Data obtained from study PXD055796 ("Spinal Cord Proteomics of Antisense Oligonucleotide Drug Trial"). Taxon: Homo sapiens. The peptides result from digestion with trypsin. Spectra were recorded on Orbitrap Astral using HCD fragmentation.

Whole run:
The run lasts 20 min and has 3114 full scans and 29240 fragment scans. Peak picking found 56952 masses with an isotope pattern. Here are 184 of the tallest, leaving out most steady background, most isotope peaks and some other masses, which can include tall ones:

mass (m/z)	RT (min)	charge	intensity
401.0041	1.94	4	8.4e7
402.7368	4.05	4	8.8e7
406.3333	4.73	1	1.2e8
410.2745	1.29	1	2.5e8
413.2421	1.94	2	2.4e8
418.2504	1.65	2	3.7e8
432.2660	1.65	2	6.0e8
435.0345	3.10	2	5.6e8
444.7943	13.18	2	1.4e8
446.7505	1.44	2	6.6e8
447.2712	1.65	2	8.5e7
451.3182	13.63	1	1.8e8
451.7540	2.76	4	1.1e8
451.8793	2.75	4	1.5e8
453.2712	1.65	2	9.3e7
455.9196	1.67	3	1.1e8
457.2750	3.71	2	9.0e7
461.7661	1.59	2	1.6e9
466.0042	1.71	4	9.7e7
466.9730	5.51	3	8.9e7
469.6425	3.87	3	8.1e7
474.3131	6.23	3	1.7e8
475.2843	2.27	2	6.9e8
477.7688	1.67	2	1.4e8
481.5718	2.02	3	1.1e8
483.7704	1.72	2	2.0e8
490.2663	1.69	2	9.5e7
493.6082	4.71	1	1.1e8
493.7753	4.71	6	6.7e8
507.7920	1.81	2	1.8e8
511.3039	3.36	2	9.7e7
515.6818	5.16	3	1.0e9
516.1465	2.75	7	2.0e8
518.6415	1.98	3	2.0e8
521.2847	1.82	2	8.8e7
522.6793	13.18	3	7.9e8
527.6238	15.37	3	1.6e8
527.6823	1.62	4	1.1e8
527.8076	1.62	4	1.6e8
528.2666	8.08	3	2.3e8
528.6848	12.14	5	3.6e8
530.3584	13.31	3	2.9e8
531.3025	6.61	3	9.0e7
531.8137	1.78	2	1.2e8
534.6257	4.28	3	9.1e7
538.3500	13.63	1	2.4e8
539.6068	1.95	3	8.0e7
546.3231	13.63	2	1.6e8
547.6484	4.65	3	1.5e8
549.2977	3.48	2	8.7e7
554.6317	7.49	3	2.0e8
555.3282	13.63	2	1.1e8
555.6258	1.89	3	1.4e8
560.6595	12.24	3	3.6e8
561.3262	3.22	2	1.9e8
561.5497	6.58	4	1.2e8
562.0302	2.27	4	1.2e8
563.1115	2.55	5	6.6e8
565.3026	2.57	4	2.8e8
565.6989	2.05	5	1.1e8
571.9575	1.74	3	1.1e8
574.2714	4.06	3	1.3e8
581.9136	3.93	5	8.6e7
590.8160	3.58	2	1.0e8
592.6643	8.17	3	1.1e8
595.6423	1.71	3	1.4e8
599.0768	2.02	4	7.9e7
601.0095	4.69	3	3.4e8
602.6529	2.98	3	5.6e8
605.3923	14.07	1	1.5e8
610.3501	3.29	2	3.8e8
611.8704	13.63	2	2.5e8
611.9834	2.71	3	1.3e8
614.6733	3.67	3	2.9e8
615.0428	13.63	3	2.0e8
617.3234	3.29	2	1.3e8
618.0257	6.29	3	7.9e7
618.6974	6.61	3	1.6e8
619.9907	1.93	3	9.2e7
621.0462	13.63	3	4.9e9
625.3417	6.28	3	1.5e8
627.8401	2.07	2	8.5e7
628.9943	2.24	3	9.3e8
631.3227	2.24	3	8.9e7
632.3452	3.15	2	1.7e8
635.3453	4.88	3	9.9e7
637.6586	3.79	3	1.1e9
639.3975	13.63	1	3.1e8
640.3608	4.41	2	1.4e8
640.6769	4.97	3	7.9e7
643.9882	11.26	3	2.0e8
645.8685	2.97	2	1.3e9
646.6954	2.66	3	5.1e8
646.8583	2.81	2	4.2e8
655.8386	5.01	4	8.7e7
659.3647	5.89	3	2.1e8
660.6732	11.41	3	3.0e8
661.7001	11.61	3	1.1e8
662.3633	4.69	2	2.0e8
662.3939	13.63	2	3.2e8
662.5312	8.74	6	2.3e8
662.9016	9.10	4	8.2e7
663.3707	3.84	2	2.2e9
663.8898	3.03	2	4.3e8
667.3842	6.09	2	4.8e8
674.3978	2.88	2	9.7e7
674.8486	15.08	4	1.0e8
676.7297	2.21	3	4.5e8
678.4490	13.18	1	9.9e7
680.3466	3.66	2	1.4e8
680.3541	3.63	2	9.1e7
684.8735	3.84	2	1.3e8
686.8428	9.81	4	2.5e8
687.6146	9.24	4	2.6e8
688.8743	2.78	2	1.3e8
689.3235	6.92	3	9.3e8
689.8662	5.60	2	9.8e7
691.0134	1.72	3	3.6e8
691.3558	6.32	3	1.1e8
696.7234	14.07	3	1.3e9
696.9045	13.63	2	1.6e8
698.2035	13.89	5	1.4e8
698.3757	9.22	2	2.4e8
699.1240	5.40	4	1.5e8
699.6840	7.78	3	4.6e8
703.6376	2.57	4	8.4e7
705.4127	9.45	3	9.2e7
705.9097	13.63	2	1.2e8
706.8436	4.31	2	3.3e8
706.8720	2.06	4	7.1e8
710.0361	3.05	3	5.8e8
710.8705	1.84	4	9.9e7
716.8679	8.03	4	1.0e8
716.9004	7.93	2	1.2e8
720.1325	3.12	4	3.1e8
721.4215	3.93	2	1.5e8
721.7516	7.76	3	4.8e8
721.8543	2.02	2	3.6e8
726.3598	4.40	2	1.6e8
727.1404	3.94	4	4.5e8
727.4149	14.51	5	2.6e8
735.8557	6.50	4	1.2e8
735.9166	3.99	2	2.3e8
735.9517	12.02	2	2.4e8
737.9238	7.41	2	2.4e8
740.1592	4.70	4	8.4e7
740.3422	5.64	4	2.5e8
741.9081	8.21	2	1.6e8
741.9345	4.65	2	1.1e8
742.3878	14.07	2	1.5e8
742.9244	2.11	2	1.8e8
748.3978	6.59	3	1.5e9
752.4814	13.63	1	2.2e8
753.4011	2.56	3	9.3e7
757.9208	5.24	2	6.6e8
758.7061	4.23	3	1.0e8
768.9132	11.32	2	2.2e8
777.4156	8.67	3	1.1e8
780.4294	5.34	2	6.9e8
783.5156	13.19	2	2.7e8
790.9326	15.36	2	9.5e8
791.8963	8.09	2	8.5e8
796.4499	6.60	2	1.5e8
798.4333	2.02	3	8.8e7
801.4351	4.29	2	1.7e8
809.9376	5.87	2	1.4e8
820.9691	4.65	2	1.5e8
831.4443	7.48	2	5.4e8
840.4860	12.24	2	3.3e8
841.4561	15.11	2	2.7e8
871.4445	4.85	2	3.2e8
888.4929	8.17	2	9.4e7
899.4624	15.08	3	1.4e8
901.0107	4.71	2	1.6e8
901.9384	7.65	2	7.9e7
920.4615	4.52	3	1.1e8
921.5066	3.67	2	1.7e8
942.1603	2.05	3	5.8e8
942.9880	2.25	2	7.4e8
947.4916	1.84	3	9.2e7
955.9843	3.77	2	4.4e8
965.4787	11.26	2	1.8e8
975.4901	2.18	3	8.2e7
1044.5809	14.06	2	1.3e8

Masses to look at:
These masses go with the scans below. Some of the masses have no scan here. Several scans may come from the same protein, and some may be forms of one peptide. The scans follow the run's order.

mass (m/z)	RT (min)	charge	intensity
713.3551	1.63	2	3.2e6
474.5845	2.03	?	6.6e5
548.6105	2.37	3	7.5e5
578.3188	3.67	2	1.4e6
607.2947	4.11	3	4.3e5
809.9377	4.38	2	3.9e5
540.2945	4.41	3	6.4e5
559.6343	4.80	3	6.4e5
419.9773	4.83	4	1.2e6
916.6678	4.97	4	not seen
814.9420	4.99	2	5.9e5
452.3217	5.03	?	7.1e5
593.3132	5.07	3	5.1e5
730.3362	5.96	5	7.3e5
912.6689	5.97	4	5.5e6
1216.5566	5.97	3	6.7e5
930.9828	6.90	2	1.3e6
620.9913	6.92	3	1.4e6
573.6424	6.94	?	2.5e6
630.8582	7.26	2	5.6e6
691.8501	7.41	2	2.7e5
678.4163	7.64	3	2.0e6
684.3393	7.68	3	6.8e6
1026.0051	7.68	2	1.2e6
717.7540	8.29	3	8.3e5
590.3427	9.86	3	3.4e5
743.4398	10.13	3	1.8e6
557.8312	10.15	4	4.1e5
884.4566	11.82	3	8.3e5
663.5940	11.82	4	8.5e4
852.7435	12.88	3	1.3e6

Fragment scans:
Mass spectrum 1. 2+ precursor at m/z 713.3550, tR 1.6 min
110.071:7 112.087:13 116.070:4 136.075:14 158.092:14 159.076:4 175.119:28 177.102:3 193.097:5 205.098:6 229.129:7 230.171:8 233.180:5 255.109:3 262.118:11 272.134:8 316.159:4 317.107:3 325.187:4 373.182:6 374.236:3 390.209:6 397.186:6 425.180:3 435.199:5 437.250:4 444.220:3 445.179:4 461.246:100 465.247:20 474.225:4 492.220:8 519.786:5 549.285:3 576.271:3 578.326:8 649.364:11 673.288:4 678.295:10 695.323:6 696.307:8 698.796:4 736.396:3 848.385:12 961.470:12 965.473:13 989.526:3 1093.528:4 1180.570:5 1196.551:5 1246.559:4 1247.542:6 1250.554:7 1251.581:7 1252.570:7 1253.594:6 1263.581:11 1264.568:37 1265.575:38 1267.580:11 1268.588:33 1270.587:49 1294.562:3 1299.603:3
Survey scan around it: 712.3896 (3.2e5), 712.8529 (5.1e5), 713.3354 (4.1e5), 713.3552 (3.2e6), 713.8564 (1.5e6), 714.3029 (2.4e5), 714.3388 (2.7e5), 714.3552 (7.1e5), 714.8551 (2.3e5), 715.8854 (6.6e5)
Identified fragments:
175.12	y1 +R
390.21	y4 +GSA
461.25	y5 +A
576.27	y6 +D
848.39	y9 +ASN
961.47	y10 +I
465.25	b1 +(tmtpro)-C(cam)
578.33	b2 +I
649.36	b3 +A
736.40	b4 +S
965.47	b6 +ND
1093.53	b8 +AG
1180.57	b9 +S
1251.58	b10 +A
158.09	y1-NH3
229.13	y2-NH3
316.16	y3-NH3
373.18	y4-NH3
444.22	y5-NH3
673.29	y7-NH3
437.25	a1
159.08	int AS
317.11	int SND
112.09	imm(R-NH3)
Top hit: (tmtpro)-C(cam)IASNDAGSAR
Confidence: very high, 99%

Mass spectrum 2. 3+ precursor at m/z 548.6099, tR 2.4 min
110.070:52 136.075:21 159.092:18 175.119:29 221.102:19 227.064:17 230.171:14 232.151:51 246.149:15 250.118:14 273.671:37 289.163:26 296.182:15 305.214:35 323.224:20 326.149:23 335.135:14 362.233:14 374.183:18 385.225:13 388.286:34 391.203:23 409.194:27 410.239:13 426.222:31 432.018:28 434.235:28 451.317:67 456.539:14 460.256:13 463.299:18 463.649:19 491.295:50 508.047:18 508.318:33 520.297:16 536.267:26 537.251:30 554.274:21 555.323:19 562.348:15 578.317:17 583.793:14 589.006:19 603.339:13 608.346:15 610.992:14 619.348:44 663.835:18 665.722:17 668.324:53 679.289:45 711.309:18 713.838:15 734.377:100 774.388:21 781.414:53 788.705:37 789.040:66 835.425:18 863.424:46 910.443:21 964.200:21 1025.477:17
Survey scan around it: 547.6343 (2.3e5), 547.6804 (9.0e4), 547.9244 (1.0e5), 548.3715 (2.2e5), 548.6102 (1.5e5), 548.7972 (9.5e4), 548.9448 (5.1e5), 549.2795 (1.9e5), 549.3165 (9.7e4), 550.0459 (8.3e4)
Identified fragments:
175.12	y1 +R
289.16	y2 +N
426.22	y3 +H
554.27	y4 +Q
668.32	y5 +N
781.41	y6 +L
391.20	y6^2
910.44	y7 +E
1025.48	y8 +D
491.30	b1 +(tmtpro)-W
619.35	b2 +Q
734.38	b3 +D
863.42	b4 +E
409.19	y3-NH3
536.27	y4-H2O
537.25	y4-NH3
326.15	y5-NH3^2
463.30	a1
835.43	a4
110.07	imm(H)
159.09	imm(W)
305.21	cleaved tag
Top hit: (tmtpro)-WQDELNQHNR
Confidence: very high, 99%

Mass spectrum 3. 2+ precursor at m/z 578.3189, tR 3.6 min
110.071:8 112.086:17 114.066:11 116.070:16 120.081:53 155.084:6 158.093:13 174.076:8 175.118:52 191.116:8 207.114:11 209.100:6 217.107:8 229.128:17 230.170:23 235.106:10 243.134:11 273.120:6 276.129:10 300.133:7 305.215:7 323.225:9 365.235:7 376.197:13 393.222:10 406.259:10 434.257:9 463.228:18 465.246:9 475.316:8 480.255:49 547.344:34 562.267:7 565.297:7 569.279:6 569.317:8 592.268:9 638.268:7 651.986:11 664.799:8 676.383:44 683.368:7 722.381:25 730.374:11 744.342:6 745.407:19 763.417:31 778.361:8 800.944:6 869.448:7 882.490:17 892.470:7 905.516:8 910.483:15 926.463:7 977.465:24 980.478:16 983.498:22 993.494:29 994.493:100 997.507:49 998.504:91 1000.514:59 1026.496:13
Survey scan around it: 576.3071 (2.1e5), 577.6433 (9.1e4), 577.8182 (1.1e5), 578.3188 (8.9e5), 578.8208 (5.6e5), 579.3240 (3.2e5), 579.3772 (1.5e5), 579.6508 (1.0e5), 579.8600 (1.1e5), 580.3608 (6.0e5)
Identified fragments:
175.12	y1 +R
393.22	y3 +FA
480.26	y4 +S
722.38	y6 +IE
434.26	b1 +(tmtpro)-E
547.34	b2 +I
676.38	b3 +E
763.42	b4 +S
910.48	b5 +F
158.09	y1-NH3
229.13	y2-NH3
376.20	y3-NH3
463.23	y4-NH3
592.27	y5-NH3
745.41	b4-H2O
892.47	b5-H2O
406.26	a1
882.49	a5
569.32	precursor-H2O^2
112.09	imm(R-NH3)
120.08	imm(F)
305.22	cleaved tag
Top hit: (tmtpro)-EIESFAR
Confidence: high, 95%

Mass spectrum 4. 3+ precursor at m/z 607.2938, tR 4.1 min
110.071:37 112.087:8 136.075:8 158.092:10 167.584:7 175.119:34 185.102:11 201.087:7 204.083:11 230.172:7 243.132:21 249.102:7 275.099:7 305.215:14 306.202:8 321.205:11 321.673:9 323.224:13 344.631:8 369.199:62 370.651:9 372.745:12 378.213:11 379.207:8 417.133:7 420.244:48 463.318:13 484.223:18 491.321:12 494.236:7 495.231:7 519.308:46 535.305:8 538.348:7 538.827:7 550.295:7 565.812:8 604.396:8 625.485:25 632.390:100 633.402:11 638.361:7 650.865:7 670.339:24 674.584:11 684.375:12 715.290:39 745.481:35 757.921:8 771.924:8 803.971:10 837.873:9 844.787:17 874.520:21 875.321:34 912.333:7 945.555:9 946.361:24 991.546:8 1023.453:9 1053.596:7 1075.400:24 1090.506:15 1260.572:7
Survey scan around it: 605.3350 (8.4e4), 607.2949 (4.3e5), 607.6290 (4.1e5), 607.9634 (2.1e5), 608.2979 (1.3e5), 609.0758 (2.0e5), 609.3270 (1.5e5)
Identified fragments:
175.12	y1 +R
369.20	y3 +GH
185.10	y3^2
484.22	y4 +D
715.29	y6 +C(cam)A
875.32	y7 +C(cam)
946.36	y8 +A
1075.40	y9 +E
420.24	b1 +(tmtpro)-D
519.31	b2 +V
632.39	b3 +L
745.48	b4 +L
874.52	b5 +E
945.56	b6 +A
158.09	y1-NH3
491.32	a2
604.40	a3
201.09	int EA
243.13	int LE
110.07	imm(H)
112.09	imm(R-NH3)
305.22	cleaved tag
Top hit: (tmtpro)-DVLLEAC(cam)C(cam)ADGHR
Confidence: very high, 99%

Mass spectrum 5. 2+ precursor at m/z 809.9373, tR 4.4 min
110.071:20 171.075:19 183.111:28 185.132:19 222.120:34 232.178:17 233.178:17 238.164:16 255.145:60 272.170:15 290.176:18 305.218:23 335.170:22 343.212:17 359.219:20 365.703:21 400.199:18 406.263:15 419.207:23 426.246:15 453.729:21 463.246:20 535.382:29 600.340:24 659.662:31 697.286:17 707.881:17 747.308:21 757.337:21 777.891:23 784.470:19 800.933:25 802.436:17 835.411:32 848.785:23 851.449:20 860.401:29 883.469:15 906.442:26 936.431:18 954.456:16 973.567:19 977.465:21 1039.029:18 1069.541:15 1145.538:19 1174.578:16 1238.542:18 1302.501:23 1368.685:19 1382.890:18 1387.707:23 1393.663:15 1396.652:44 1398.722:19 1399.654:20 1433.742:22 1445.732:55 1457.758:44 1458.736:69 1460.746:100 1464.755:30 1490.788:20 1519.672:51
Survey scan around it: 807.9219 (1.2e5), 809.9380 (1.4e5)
Identified fragments:
272.17	y2 +PR
343.21	y3 +A
600.34	y6 +SAV
784.47	y8 +AL
835.41	b6
906.44	b7 +A
255.15	y2-NH3
800.93	precursor-H2O^2
Top hit: (tmtpro)-GGASEEALSAVAPR
Confidence: high, 90%

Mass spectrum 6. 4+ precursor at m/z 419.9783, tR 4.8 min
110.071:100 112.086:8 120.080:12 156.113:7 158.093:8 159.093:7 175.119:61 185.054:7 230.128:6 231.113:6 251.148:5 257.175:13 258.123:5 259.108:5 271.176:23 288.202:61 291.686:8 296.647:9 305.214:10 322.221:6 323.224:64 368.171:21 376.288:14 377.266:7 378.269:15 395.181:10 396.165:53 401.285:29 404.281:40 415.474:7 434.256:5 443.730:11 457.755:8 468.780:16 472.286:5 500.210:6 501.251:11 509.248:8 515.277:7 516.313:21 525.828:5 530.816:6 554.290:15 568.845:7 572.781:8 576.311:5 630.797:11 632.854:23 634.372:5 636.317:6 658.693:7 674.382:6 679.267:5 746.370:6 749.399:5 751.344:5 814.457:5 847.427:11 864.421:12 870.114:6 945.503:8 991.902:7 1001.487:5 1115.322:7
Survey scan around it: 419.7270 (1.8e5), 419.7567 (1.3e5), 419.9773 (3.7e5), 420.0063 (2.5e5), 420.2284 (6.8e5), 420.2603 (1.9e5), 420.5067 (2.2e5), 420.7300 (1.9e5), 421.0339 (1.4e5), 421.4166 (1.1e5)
Identified fragments:
175.12	y1 +R
288.20	y2 +L
401.29	y3 +L
516.31	y4 +D
746.37	y6 +DD
158.09	y1-NH3
271.18	y2-NH3
457.76	b5-NH3^2
515.28	b6-NH3^2
572.78	b7-NH3^2
415.47	precursor-H2O^4
110.07	imm(H)
112.09	imm(R-NH3)
120.08	imm(F)
305.21	cleaved tag
Top hit: (tmtpro)-QFHLTDDDLLR
Confidence: high, 85%

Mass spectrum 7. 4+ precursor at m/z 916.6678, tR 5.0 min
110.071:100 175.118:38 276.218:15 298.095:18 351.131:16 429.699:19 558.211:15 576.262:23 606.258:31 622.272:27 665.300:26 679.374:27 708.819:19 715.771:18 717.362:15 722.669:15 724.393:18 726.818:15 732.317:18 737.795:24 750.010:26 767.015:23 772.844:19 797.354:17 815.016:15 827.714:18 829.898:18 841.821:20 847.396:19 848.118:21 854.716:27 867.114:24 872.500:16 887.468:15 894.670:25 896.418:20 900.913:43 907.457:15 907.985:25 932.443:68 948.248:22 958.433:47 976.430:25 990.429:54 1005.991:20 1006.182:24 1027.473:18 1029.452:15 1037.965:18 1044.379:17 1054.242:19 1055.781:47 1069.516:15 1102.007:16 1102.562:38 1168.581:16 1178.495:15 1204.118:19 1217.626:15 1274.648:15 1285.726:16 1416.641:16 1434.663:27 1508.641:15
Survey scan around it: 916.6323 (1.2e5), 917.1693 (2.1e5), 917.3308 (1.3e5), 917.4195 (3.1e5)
Identified fragments:
175.12	y1 +R
732.32	y6
932.44	y8 +SL
1102.56	y10 +GI
1274.65	y12 +AT
1434.66	y13 +C(cam)
679.37	b3 +(tmtpro)-M(ox)VQ
990.43	b13^2
797.35	b16^3 +LHC(cam)
854.72	b18^3 +AT
1416.64	y13-H2O
708.82	y13-H2O^2
1037.97	b14-H2O^2
110.07	imm(H)
Top hit: (tmtpro)-M(ox)VQEQC(cam)C(cam)HSQLEELHC(cam)ATGISLANEQDR
Confidence: high, 90%

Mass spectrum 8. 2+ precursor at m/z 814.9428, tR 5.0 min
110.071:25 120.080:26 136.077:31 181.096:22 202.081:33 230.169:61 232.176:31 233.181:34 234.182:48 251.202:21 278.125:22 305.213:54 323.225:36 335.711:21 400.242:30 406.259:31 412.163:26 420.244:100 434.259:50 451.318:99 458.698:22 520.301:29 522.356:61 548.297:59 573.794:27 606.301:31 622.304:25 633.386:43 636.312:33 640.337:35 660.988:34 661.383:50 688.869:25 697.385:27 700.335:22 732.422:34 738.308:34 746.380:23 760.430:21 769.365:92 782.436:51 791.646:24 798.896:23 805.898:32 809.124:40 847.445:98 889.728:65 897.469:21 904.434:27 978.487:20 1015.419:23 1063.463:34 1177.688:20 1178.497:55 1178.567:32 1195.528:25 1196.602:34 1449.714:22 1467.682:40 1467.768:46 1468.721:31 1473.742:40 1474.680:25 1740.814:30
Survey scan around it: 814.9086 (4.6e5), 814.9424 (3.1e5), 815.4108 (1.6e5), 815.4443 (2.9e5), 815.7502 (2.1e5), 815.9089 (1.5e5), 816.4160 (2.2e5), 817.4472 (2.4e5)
Identified fragments:
451.32	y1 +K(tmtpro)
522.36	y2 +A
782.44	y4 +ME
897.47	y5 +D
434.26	b1 +(tmtpro)-E
548.30	b2 +N
661.38	b3 +L
732.42	b4 +A
847.45	b5 +D
978.49	b6 +M
1178.57	b8 +EA
406.26	a1
520.30	a2
633.39	a3
305.21	cleaved tag
Top hit: (tmtpro)-ENLADMEAK(tmtpro)
Confidence: very high, 99%

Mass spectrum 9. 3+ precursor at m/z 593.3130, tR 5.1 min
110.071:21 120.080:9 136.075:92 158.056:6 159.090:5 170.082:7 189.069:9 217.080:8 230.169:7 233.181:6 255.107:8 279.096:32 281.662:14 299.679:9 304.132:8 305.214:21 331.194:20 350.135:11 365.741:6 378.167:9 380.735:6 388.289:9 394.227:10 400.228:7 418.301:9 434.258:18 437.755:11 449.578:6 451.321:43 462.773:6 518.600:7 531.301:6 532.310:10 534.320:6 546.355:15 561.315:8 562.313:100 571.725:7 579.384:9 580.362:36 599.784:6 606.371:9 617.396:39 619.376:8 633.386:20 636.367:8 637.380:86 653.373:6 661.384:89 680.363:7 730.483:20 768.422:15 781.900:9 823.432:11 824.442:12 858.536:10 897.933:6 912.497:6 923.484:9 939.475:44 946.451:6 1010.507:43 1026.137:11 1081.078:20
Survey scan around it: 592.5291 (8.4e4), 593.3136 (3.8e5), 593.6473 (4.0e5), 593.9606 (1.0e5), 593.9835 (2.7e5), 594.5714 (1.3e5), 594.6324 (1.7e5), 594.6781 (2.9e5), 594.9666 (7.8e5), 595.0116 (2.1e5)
Identified fragments:
451.32	y1 +K(tmtpro)
580.36	y2 +E
637.38	y3 +G
768.42	y4 +M
434.26	b1 +(tmtpro)-E
562.31	b2 +Q
661.38	b3 +V
824.44	b4 +Y
939.48	b5 +D
1010.51	b6 +A
619.38	y3-H2O
534.32	a2
633.39	a3
189.07	int MG
279.10	int YD
350.14	int YDA
378.17	int VYD
136.08	imm(Y)
305.21	cleaved tag
Top hit: (tmtpro)-EQVYDAMGEK(tmtpro)
Confidence: very high, 99%

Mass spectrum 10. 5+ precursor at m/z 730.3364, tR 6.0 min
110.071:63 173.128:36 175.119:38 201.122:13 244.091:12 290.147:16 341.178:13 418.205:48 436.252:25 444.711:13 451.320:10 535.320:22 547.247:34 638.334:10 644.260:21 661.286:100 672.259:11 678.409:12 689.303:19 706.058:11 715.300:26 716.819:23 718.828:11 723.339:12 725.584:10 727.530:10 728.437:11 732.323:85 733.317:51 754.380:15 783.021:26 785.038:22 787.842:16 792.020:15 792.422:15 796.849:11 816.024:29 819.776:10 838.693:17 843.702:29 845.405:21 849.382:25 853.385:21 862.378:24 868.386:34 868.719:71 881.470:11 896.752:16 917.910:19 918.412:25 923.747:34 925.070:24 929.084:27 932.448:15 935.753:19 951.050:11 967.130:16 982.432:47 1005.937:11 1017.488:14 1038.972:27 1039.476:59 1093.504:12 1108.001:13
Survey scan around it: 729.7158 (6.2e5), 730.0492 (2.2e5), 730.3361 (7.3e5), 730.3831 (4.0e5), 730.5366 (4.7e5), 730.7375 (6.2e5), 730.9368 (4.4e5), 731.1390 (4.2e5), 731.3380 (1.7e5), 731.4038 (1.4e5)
Compared with scan 7, the neutral mass is about 16.00 Da lighter. Recurring here: that scan's y1, y6 and y8. Shifted by that mass, divided by the ion's charge: scan 7's b13^2 to 982.43, b16^3 to 792.02, b18^3 to 849.38.
Identified fragments:
175.12	y1 +R
290.15	y2 +D
418.21	y3 +Q
547.25	y4 +E
661.29	y5 +N
732.32	y6 +A
845.41	y7 +L
932.45	y8 +S
436.25	b1 +(tmtpro)-M
535.32	b2 +V
792.42	b4 +QE
689.30	b8^2
796.85	b10^2 +SQ
853.39	b11^2 +L
917.91	b12^2 +E
982.43	b13^2 +E
1038.97	b14^2 +L
792.02	b16^3 +HC(cam)
849.38	b18^3 +AT
868.39	b19^3 +G
644.26	y5-NH3
715.30	y6-NH3
787.84	b10-H2O^2
173.13	int IS-CO
201.12	int IS
244.09	int NE
110.07	imm(H)
868.72	b19^3+i
918.41	b12^2+i
1039.48	b14^2+i
Top hit: (tmtpro)-MVQEQC(cam)C(cam)HSQLEELHC(cam)ATGISLANEQDR
Confidence: very high, 99%

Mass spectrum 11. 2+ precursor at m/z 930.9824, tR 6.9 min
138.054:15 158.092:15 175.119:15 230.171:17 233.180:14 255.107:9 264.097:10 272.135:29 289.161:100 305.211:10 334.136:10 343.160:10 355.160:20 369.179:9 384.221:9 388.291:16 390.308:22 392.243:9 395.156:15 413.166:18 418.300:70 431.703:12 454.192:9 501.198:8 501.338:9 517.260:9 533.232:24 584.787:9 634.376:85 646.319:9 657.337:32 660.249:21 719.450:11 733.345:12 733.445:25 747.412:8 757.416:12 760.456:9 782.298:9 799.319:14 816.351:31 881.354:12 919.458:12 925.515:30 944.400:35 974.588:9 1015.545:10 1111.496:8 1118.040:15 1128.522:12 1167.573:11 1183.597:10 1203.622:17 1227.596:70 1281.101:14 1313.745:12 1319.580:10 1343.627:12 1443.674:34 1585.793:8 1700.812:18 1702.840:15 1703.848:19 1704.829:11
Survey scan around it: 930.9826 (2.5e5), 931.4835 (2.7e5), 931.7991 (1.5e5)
Identified fragments:
175.12	y1 +R
289.16	y2 +N
533.23	y4 +ED
816.35	y7 +PGE
944.40	y9 +GA
1128.52	y11 +AI
1227.60	y12 +V
1443.67	y14 +TD
418.30	b1 +(tmtpro)-L
634.38	b3 +TD
733.45	b4 +V
974.59	b7 +AIG
158.09	y1-NH3
272.14	y2-NH3
799.32	y7-NH3
1111.50	y11-NH3
501.34	b2-H2O
390.31	a1
355.16	int APGE
413.17	int PGEE
Top hit: (tmtpro)-LTDVAIGAPGEEDNR
Confidence: very high, 99%

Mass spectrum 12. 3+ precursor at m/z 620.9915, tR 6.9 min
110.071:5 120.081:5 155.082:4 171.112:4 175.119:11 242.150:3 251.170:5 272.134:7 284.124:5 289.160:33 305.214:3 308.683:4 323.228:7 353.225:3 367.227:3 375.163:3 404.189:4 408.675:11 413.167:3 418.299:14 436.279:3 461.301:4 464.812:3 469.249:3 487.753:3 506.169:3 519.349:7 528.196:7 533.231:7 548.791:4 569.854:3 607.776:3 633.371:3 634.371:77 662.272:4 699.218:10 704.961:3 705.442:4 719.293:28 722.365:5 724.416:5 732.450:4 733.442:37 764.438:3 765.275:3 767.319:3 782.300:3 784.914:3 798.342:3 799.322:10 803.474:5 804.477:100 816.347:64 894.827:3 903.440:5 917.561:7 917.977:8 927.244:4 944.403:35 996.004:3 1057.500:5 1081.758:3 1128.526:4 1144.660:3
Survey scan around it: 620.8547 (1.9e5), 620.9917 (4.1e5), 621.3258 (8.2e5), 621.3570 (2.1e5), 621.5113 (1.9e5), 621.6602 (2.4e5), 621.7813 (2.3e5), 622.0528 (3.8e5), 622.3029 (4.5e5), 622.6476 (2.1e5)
The same neutral mass as scan 11, at another charge and at about the same time. Recurring here: scan 11's b3, b4, y1, y2, y4, y7, y9 and y11.
Identified fragments:
175.12	y1 +R
289.16	y2 +N
404.19	y3 +D
533.23	y4 +E
662.27	y5 +E
719.29	y6 +G
816.35	y7 +P
408.68	y7^2
944.40	y9 +GA
1057.50	y10 +I
1128.53	y11 +A
418.30	b1 +(tmtpro)-L
519.35	b2 +T
634.37	b3 +D
733.44	b4 +V
804.48	b5 +A
917.56	b6 +I
272.13	y2-NH3
798.34	y7-H2O
799.32	y7-NH3
705.44	a4
155.08	int PG
171.11	int VA
242.15	int AIG
284.12	int PGE
413.17	int PGEE
528.20	int PGEED
305.21	cleaved tag
Top hit: (tmtpro)-LTDVAIGAPGEEDNR
Confidence: very high, 99%

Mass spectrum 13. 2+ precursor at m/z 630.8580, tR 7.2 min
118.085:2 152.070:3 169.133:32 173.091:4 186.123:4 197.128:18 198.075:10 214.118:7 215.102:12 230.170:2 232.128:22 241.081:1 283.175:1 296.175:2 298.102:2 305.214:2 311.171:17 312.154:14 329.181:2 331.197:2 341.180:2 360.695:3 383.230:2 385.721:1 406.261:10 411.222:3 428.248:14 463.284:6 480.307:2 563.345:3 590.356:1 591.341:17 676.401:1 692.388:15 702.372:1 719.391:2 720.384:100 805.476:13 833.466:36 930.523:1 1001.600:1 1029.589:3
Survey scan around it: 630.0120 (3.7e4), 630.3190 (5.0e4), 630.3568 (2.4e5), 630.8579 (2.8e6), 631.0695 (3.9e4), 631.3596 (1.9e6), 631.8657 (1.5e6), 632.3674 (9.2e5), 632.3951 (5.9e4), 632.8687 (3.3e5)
Identified fragments:
118.09	y1 +V
232.13	y2 +N
331.20	y3 +V
428.25	y4 +P
406.26	b1 +(tmtpro)-T
463.28	b2 +G
591.34	b3 +Q
720.38	b4 +E
833.47	b5 +I
930.52	b6 +P
1029.59	b7 +V
214.12	y2-H2O
215.10	y2-NH3
411.22	y4-NH3
702.37	b4-H2O
563.35	a3
692.39	a4
805.48	a5
1001.60	a7
169.13	int PV-CO
197.13	int PV
311.17	int PVN
305.21	cleaved tag
Top hit: (tmtpro)-TGQEIPVNV
Confidence: very high, 99%

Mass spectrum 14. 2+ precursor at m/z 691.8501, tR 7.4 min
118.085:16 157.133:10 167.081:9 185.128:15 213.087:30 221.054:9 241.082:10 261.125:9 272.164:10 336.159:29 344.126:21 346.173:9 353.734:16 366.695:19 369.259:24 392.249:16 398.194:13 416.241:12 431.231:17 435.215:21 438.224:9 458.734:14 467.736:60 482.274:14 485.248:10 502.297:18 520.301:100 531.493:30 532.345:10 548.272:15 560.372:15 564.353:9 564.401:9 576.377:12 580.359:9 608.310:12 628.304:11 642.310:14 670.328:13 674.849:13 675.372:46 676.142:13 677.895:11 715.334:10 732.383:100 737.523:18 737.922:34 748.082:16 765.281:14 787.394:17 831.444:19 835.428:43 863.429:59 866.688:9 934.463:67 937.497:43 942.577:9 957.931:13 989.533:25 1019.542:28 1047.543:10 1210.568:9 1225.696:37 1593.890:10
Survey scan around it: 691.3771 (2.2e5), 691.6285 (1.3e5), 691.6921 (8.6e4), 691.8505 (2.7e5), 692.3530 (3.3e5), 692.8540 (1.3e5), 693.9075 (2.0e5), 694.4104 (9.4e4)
Identified fragments:
118.09	y1 +V
336.16	y3 +M(ox)A
392.25	b1 +(tmtpro)-S
520.30	b2 +Q
732.38	b4 +PD
863.43	b5 +M
934.46	b6 +A
1047.54	b7 +I
431.23	y4-H2O
502.30	b2-H2O
835.43	a5
344.13	int PDM
Top hit: (tmtpro)-SQPDMAIM(ox)AV
Confidence: very high, 99%

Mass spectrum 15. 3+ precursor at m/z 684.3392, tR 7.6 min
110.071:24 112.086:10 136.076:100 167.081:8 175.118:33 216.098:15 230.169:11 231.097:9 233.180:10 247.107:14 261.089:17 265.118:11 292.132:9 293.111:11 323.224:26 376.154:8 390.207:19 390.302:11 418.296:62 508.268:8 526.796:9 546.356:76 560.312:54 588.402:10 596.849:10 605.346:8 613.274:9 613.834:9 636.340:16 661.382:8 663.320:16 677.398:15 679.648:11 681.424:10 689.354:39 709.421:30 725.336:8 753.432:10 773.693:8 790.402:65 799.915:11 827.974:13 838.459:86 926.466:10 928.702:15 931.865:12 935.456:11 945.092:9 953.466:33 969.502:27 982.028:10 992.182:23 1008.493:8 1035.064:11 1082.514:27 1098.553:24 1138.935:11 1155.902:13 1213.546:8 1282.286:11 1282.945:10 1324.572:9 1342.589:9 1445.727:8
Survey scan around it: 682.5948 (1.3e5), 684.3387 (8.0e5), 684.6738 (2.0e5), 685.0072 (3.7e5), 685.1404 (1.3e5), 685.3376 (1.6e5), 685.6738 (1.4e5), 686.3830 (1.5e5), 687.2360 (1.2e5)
Identified fragments:
175.12	y1 +R
390.21	y3 +SQ
560.31	y5 +GI
689.35	y6 +E
790.40	y7 +T
953.47	y8 +Y
1082.51	y9 +E
1213.55	y10 +M
1342.59	y11 +E
418.30	b1 +(tmtpro)-I
546.36	b2 +Q
709.42	b3 +Y
838.46	b4 +E
969.50	b5 +M
935.46	y8-H2O
1324.57	y11-H2O
390.30	a1
681.42	a3
216.10	int SQ
231.10	int TE
247.11	int YT-H2O
261.09	int EM
265.12	int YT
293.11	int YE
112.09	imm(R-NH3)
136.08	imm(Y)
Top hit: (tmtpro)-IQYEMEYTEGISQR
Confidence: very high, 99%

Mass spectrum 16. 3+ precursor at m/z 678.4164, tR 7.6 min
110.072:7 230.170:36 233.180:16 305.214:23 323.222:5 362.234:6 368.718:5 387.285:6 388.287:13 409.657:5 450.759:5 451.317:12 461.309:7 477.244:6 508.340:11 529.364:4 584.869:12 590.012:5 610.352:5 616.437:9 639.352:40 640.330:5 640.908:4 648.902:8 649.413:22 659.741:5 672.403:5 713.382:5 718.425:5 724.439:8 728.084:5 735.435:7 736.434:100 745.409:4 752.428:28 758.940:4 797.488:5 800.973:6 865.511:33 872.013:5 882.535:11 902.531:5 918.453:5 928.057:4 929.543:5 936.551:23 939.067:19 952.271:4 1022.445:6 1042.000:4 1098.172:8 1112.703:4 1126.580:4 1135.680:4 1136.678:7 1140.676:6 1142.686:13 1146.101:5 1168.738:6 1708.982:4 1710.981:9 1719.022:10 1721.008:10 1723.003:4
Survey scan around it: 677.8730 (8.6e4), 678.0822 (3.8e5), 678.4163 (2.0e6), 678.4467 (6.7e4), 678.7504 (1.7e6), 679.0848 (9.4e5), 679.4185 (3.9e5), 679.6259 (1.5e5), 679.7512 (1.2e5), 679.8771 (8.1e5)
Identified fragments:
451.32	y1 +K(tmtpro)
508.34	y2 +G
736.43	y4 +PM
368.72	y4^2
1168.74	y5 +K(tmtpro)
584.87	y5^2
362.23	b1 +(tmtpro)-G
639.35	b3 +YN
752.43	b4 +L
865.51	b5 +L
649.41	b6^2 +K(tmtpro)
718.43	y4-H2O
640.91	b6-NH3^2
672.40	precursor-H2O^3
305.21	cleaved tag
Top hit: (tmtpro)-GYNLLK(tmtpro)PMGK(tmtpro)
Confidence: very high, 99%

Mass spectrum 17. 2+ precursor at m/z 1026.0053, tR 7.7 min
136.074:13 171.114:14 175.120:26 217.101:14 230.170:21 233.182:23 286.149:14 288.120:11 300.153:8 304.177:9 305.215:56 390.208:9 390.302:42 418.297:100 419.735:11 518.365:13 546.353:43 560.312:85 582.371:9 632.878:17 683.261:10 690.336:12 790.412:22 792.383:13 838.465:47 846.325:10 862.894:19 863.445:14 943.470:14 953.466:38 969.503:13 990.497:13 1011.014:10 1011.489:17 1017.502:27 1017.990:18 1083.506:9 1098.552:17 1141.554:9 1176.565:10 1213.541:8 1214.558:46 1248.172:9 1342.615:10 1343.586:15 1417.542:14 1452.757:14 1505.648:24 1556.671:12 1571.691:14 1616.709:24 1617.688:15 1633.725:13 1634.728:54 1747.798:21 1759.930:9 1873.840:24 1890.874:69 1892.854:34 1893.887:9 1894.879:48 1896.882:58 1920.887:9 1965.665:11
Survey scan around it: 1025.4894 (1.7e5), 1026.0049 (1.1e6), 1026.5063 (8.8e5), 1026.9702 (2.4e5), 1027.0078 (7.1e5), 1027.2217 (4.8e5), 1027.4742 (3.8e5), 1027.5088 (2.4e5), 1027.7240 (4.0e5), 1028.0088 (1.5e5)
The same neutral mass as scan 15, at another charge and at about the same time. The peaks in common include scan 15's b5, y1, y3, y5, y7, y8, y10 and y11.
Identified fragments:
175.12	y1 +R
390.21	y3 +SQ
560.31	y5 +GI
790.41	y7 +TE
953.47	y8 +Y
1213.54	y10 +ME
1342.62	y11 +E
1505.65	y12 +Y
1633.73	y13 +Q
418.30	b1 +(tmtpro)-I
546.35	b2 +Q
838.47	b4 +YE
969.50	b5 +M
1098.55	b6 +E
286.15	y2-NH3
1616.71	y13-NH3
390.30	a1
518.37	a2
1017.50	precursor-NH3^2
171.11	int GI
288.12	int TEG
300.15	int EGI
136.07	imm(Y)
305.22	cleaved tag
Top hit: (tmtpro)-IQYEMEYTEGISQR
Confidence: very high, 99%

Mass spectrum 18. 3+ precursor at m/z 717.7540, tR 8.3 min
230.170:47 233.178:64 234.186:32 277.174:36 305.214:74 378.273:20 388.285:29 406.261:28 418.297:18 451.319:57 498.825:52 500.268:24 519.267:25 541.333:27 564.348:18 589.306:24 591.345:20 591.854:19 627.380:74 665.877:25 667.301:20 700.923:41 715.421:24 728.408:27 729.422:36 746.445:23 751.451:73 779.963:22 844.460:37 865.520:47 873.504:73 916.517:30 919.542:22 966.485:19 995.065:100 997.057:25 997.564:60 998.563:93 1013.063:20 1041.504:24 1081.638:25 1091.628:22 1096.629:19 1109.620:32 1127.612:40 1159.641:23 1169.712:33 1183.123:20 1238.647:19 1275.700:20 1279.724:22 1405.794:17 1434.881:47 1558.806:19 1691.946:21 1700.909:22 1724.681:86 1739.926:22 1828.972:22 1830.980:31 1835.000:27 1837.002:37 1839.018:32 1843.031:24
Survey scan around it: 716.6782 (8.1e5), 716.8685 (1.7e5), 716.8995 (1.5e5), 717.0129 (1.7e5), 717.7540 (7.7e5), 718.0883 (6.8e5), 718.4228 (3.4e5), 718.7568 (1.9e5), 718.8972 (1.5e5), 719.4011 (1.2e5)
Identified fragments:
451.32	y1 +K(tmtpro)
751.45	y4 +GGW
1127.61	y8
873.50	y10^2 +WK(tmtpro)
406.26	b1 +(tmtpro)-T
541.33	b4^2 +WK(tmtpro)G
591.85	b5^2 +T
627.38	b6^2 +A
700.92	b7^2 +F
729.42	b8^2 +G
1700.91	b10 +GW
1109.62	y8-H2O
378.27	a1
564.35	a2
305.21	cleaved tag
Top hit: (tmtpro)-TWK(tmtpro)GTAFGGWK(tmtpro)
Confidence: very high, 99%

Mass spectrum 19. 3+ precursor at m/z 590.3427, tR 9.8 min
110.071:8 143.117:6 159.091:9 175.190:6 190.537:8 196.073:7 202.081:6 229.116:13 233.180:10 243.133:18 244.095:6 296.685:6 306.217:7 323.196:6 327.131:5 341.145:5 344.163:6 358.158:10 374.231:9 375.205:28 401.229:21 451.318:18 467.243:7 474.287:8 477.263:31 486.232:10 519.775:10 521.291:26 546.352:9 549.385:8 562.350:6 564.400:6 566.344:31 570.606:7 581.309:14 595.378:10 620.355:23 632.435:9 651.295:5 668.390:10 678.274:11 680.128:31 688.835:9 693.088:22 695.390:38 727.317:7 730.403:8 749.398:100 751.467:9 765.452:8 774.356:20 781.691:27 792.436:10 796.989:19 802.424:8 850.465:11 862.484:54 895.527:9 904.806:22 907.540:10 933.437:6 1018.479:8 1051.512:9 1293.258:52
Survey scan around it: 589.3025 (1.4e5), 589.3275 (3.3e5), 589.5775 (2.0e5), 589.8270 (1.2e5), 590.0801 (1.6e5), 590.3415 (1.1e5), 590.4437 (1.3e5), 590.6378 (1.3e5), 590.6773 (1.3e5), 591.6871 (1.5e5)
Identified fragments:
451.32	y1 +K(tmtpro)
566.34	y2 +D
695.39	y3 +E
907.54	y5 +LV
521.29	b2 +(tmtpro)-N(deam)T
620.36	b3 +V
749.40	b4 +E
862.48	b5 +L
Top hit: (tmtpro)-N(deam)TVELLVEDK(tmtpro)
Confidence: very high, 98%

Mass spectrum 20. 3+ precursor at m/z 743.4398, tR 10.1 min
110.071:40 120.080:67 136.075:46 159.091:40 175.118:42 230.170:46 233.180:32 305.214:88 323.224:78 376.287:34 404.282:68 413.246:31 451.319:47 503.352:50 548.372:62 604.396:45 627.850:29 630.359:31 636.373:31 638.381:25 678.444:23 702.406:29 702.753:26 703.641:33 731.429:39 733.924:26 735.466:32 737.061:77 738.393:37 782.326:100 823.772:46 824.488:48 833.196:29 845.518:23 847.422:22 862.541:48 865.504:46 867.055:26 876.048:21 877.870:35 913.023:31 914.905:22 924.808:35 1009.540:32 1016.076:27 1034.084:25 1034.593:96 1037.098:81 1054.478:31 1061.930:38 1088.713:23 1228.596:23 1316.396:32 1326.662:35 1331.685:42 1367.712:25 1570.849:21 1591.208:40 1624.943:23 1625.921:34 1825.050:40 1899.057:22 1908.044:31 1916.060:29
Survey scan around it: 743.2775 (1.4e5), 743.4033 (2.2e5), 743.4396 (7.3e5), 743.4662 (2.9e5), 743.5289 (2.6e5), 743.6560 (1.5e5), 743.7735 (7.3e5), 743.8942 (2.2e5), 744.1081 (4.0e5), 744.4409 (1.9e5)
Identified fragments:
175.12	y1 +R
862.54	y5
1088.71	y7 +LL
731.43	y11^2
1624.94	y12 +Y
1825.05	y14 +VT
913.02	y14^2
404.28	b1 +(tmtpro)-V
503.35	b2 +V
604.40	b3 +T
824.49	b5 +YG
845.52	y5-NH3
376.29	a1
136.08	imm(Y)
305.21	cleaved tag
Top hit: (tmtpro)-VVTYGMANLLTGPK(tmtpro)R
Confidence: very high, 99%

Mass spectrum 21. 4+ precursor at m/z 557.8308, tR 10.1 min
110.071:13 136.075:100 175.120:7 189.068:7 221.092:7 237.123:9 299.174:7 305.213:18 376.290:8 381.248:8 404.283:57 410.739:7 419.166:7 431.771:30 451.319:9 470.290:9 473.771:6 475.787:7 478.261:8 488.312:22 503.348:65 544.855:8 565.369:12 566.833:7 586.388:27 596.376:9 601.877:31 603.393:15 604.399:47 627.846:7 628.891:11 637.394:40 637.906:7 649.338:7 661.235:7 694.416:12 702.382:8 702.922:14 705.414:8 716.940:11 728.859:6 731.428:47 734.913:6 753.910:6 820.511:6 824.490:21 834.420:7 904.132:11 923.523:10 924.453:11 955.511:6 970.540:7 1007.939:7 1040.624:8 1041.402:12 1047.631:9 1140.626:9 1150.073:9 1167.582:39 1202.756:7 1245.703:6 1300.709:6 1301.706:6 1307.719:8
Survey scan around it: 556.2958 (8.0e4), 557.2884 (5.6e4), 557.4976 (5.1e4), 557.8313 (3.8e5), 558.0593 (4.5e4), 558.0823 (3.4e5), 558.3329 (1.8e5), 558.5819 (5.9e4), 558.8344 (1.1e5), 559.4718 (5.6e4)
The same neutral mass as scan 20, at another charge and at about the same time. Recurring here: scan 20's b1, b2, b3, b5, y1 and y11^2.
Identified fragments:
175.12	y1 +R
381.25	y4^2 +GPK(tmtpro)
431.77	y5^2 +T
488.31	y6^2 +L
544.86	y7^2 +L
1202.76	y8 +N
601.88	y8^2
637.39	y9^2 +A
702.92	y10^2 +M
731.43	y11^2 +G
404.28	b1 +(tmtpro)-V
503.35	b2 +V
604.40	b3 +T
824.49	b5 +YG
955.51	b6 +M
1140.63	b8 +AN
628.89	y9-NH3^2
694.42	y10-NH3^2
586.39	b3-H2O
376.29	a1
189.07	int GM
221.09	int YG
136.08	imm(Y)
305.21	cleaved tag
Top hit: (tmtpro)-VVTYGMANLLTGPK(tmtpro)R
Confidence: very high, 99%

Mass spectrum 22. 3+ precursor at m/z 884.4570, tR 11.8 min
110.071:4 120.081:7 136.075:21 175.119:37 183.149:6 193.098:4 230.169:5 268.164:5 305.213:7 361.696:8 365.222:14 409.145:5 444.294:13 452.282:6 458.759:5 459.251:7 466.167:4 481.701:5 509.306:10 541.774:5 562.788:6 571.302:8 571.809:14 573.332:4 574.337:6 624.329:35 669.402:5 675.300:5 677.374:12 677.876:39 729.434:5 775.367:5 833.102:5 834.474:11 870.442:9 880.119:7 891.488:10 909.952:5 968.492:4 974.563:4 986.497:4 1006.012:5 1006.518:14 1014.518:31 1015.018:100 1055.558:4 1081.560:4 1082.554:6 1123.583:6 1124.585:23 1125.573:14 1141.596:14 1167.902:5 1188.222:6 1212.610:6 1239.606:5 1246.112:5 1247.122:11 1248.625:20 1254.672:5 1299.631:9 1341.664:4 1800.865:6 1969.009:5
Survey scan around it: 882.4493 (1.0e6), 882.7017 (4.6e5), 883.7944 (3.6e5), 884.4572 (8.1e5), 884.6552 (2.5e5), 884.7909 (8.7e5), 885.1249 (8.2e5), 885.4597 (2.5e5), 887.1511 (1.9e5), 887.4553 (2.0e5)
Identified fragments:
175.12	y1 +R
444.29	y4 +GVI
573.33	y5 +E
729.43	y6 +R
365.22	y6^2
1141.60	y10
571.30	y10^2
1254.67	y11 +I
677.37	y12^2 +V
1014.52	y18^2
452.28	b1 +(tmtpro)-F
509.31	b2 +G
624.33	b3 +D
834.47	b5 +PL
891.49	b6 +G
1123.58	y10-H2O
1124.59	y10-NH3
562.79	y10-NH3^2
1800.87	y16-NH3
1006.01	y18-NH3^2
268.16	int PLG
675.30	int PLGYED
120.08	imm(F)
136.08	imm(Y)
305.21	cleaved tag
Top hit: (tmtpro)-FGDPLGYEDVIPEADREGVIR
Confidence: very high, 99%

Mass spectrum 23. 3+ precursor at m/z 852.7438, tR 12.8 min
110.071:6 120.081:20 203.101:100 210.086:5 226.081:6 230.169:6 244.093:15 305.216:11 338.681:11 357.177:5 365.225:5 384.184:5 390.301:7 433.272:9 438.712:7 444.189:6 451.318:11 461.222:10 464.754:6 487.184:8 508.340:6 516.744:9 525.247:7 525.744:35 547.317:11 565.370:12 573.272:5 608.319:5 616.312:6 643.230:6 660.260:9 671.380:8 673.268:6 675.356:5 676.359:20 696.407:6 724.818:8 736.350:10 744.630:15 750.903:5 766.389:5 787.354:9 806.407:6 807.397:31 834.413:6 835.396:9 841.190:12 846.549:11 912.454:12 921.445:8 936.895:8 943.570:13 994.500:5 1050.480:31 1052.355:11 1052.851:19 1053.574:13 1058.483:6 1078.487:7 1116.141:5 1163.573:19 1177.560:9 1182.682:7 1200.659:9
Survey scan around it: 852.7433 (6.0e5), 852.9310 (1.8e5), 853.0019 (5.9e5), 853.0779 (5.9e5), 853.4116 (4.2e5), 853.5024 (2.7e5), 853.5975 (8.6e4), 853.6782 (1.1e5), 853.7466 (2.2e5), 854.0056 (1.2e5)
Identified fragments:
203.10	y2 +PS
806.41	y8
433.27	b1 +(tmtpro)-Q
547.32	b2 +N
676.36	b3 +E
807.40	b4 +M
921.45	b5 +N
1050.48	b6 +E
1163.57	b7 +L
357.18	int NEL
120.08	imm(F)
305.22	cleaved tag
Top hit: (tmtpro)-QNEMNELISDSGQNAITGFPS
Confidence: high, 90%

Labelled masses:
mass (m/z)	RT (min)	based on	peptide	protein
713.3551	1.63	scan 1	(tmtpro)-C(cam)IASNDAGSAR	JAM3
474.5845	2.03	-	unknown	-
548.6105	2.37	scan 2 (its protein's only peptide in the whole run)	(tmtpro)-WQDELNQHNR	ENGASE (rests on one peptide)
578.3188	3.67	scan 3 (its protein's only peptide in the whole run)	(tmtpro)-EIESFAR	GPX7 (rests on one peptide)
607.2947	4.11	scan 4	(tmtpro)-DVLLEAC(cam)C(cam)ADGHR	FBLN1
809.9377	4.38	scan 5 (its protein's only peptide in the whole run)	(tmtpro)-GGASEEALSAVAPR	SYNJ2 (rests on one peptide)
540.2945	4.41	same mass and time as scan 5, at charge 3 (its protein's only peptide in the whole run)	(tmtpro)-GGASEEALSAVAPR	SYNJ2 (rests on one peptide)
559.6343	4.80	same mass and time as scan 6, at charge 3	(tmtpro)-QFHLTDDDLLR	GBE1
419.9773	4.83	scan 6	(tmtpro)-QFHLTDDDLLR	GBE1
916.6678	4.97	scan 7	(tmtpro)-M(ox)VQEQC(cam)C(cam)HSQLEELHC(cam)ATGISLANEQDR	FBLN1
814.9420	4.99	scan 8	(tmtpro)-ENLADMEAK(tmtpro)	CLIP1
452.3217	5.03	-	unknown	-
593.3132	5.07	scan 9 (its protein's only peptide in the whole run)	(tmtpro)-EQVYDAMGEK(tmtpro)	NASP (rests on one peptide)
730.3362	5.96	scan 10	(tmtpro)-MVQEQC(cam)C(cam)HSQLEELHC(cam)ATGISLANEQDR	FBLN1
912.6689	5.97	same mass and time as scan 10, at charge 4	(tmtpro)-MVQEQC(cam)C(cam)HSQLEELHC(cam)ATGISLANEQDR	FBLN1
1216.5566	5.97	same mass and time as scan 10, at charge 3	(tmtpro)-MVQEQC(cam)C(cam)HSQLEELHC(cam)ATGISLANEQDR	FBLN1
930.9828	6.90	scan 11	(tmtpro)-LTDVAIGAPGEEDNR	ITGAM
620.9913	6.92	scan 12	(tmtpro)-LTDVAIGAPGEEDNR	ITGAM
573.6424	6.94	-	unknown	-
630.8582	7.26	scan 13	(tmtpro)-TGQEIPVNV	CNDP2
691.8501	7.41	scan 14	(tmtpro)-SQPDMAIM(ox)AV	AP1B1 (or a close relative)
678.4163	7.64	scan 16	(tmtpro)-GYNLLK(tmtpro)PMGK(tmtpro)	VAT1
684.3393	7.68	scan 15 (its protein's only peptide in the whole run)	(tmtpro)-IQYEMEYTEGISQR	MFF (rests on one peptide)
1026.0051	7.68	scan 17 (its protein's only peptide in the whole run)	(tmtpro)-IQYEMEYTEGISQR	MFF (rests on one peptide)
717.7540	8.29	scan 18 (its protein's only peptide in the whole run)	(tmtpro)-TWK(tmtpro)GTAFGGWK(tmtpro)	ADH5 (rests on one peptide)
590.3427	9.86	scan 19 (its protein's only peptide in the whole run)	(tmtpro)-N(deam)TVELLVEDK(tmtpro)	FLNB (rests on one peptide)
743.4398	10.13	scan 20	(tmtpro)-VVTYGMANLLTGPK(tmtpro)R	VAT1
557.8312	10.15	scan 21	(tmtpro)-VVTYGMANLLTGPK(tmtpro)R	VAT1
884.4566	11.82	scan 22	(tmtpro)-FGDPLGYEDVIPEADREGVIR	ITGAM
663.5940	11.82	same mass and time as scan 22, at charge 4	(tmtpro)-FGDPLGYEDVIPEADREGVIR	ITGAM
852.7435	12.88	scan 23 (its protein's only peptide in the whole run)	(tmtpro)-QNEMNELISDSGQNAITGFPS	GJB6 (rests on one peptide)

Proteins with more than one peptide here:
- Scans 4, 7 and 10: 2 peptides of Fibulin-1 (FBLN1, P23142). These scans cover residues 30-42 and 63-90 of its 703 residues.
- Scans 11, 12 and 22: 2 peptides of Integrin alpha-M (ITGAM, P11215). These scans cover residues 262-282 and 535-549 of its 1152 residues.
- Scans 16, 20 and 21: 2 peptides of Synaptic vesicle membrane protein VAT-1 homolog (VAT1, Q99536). These scans cover residues 272-296 of its 393 residues.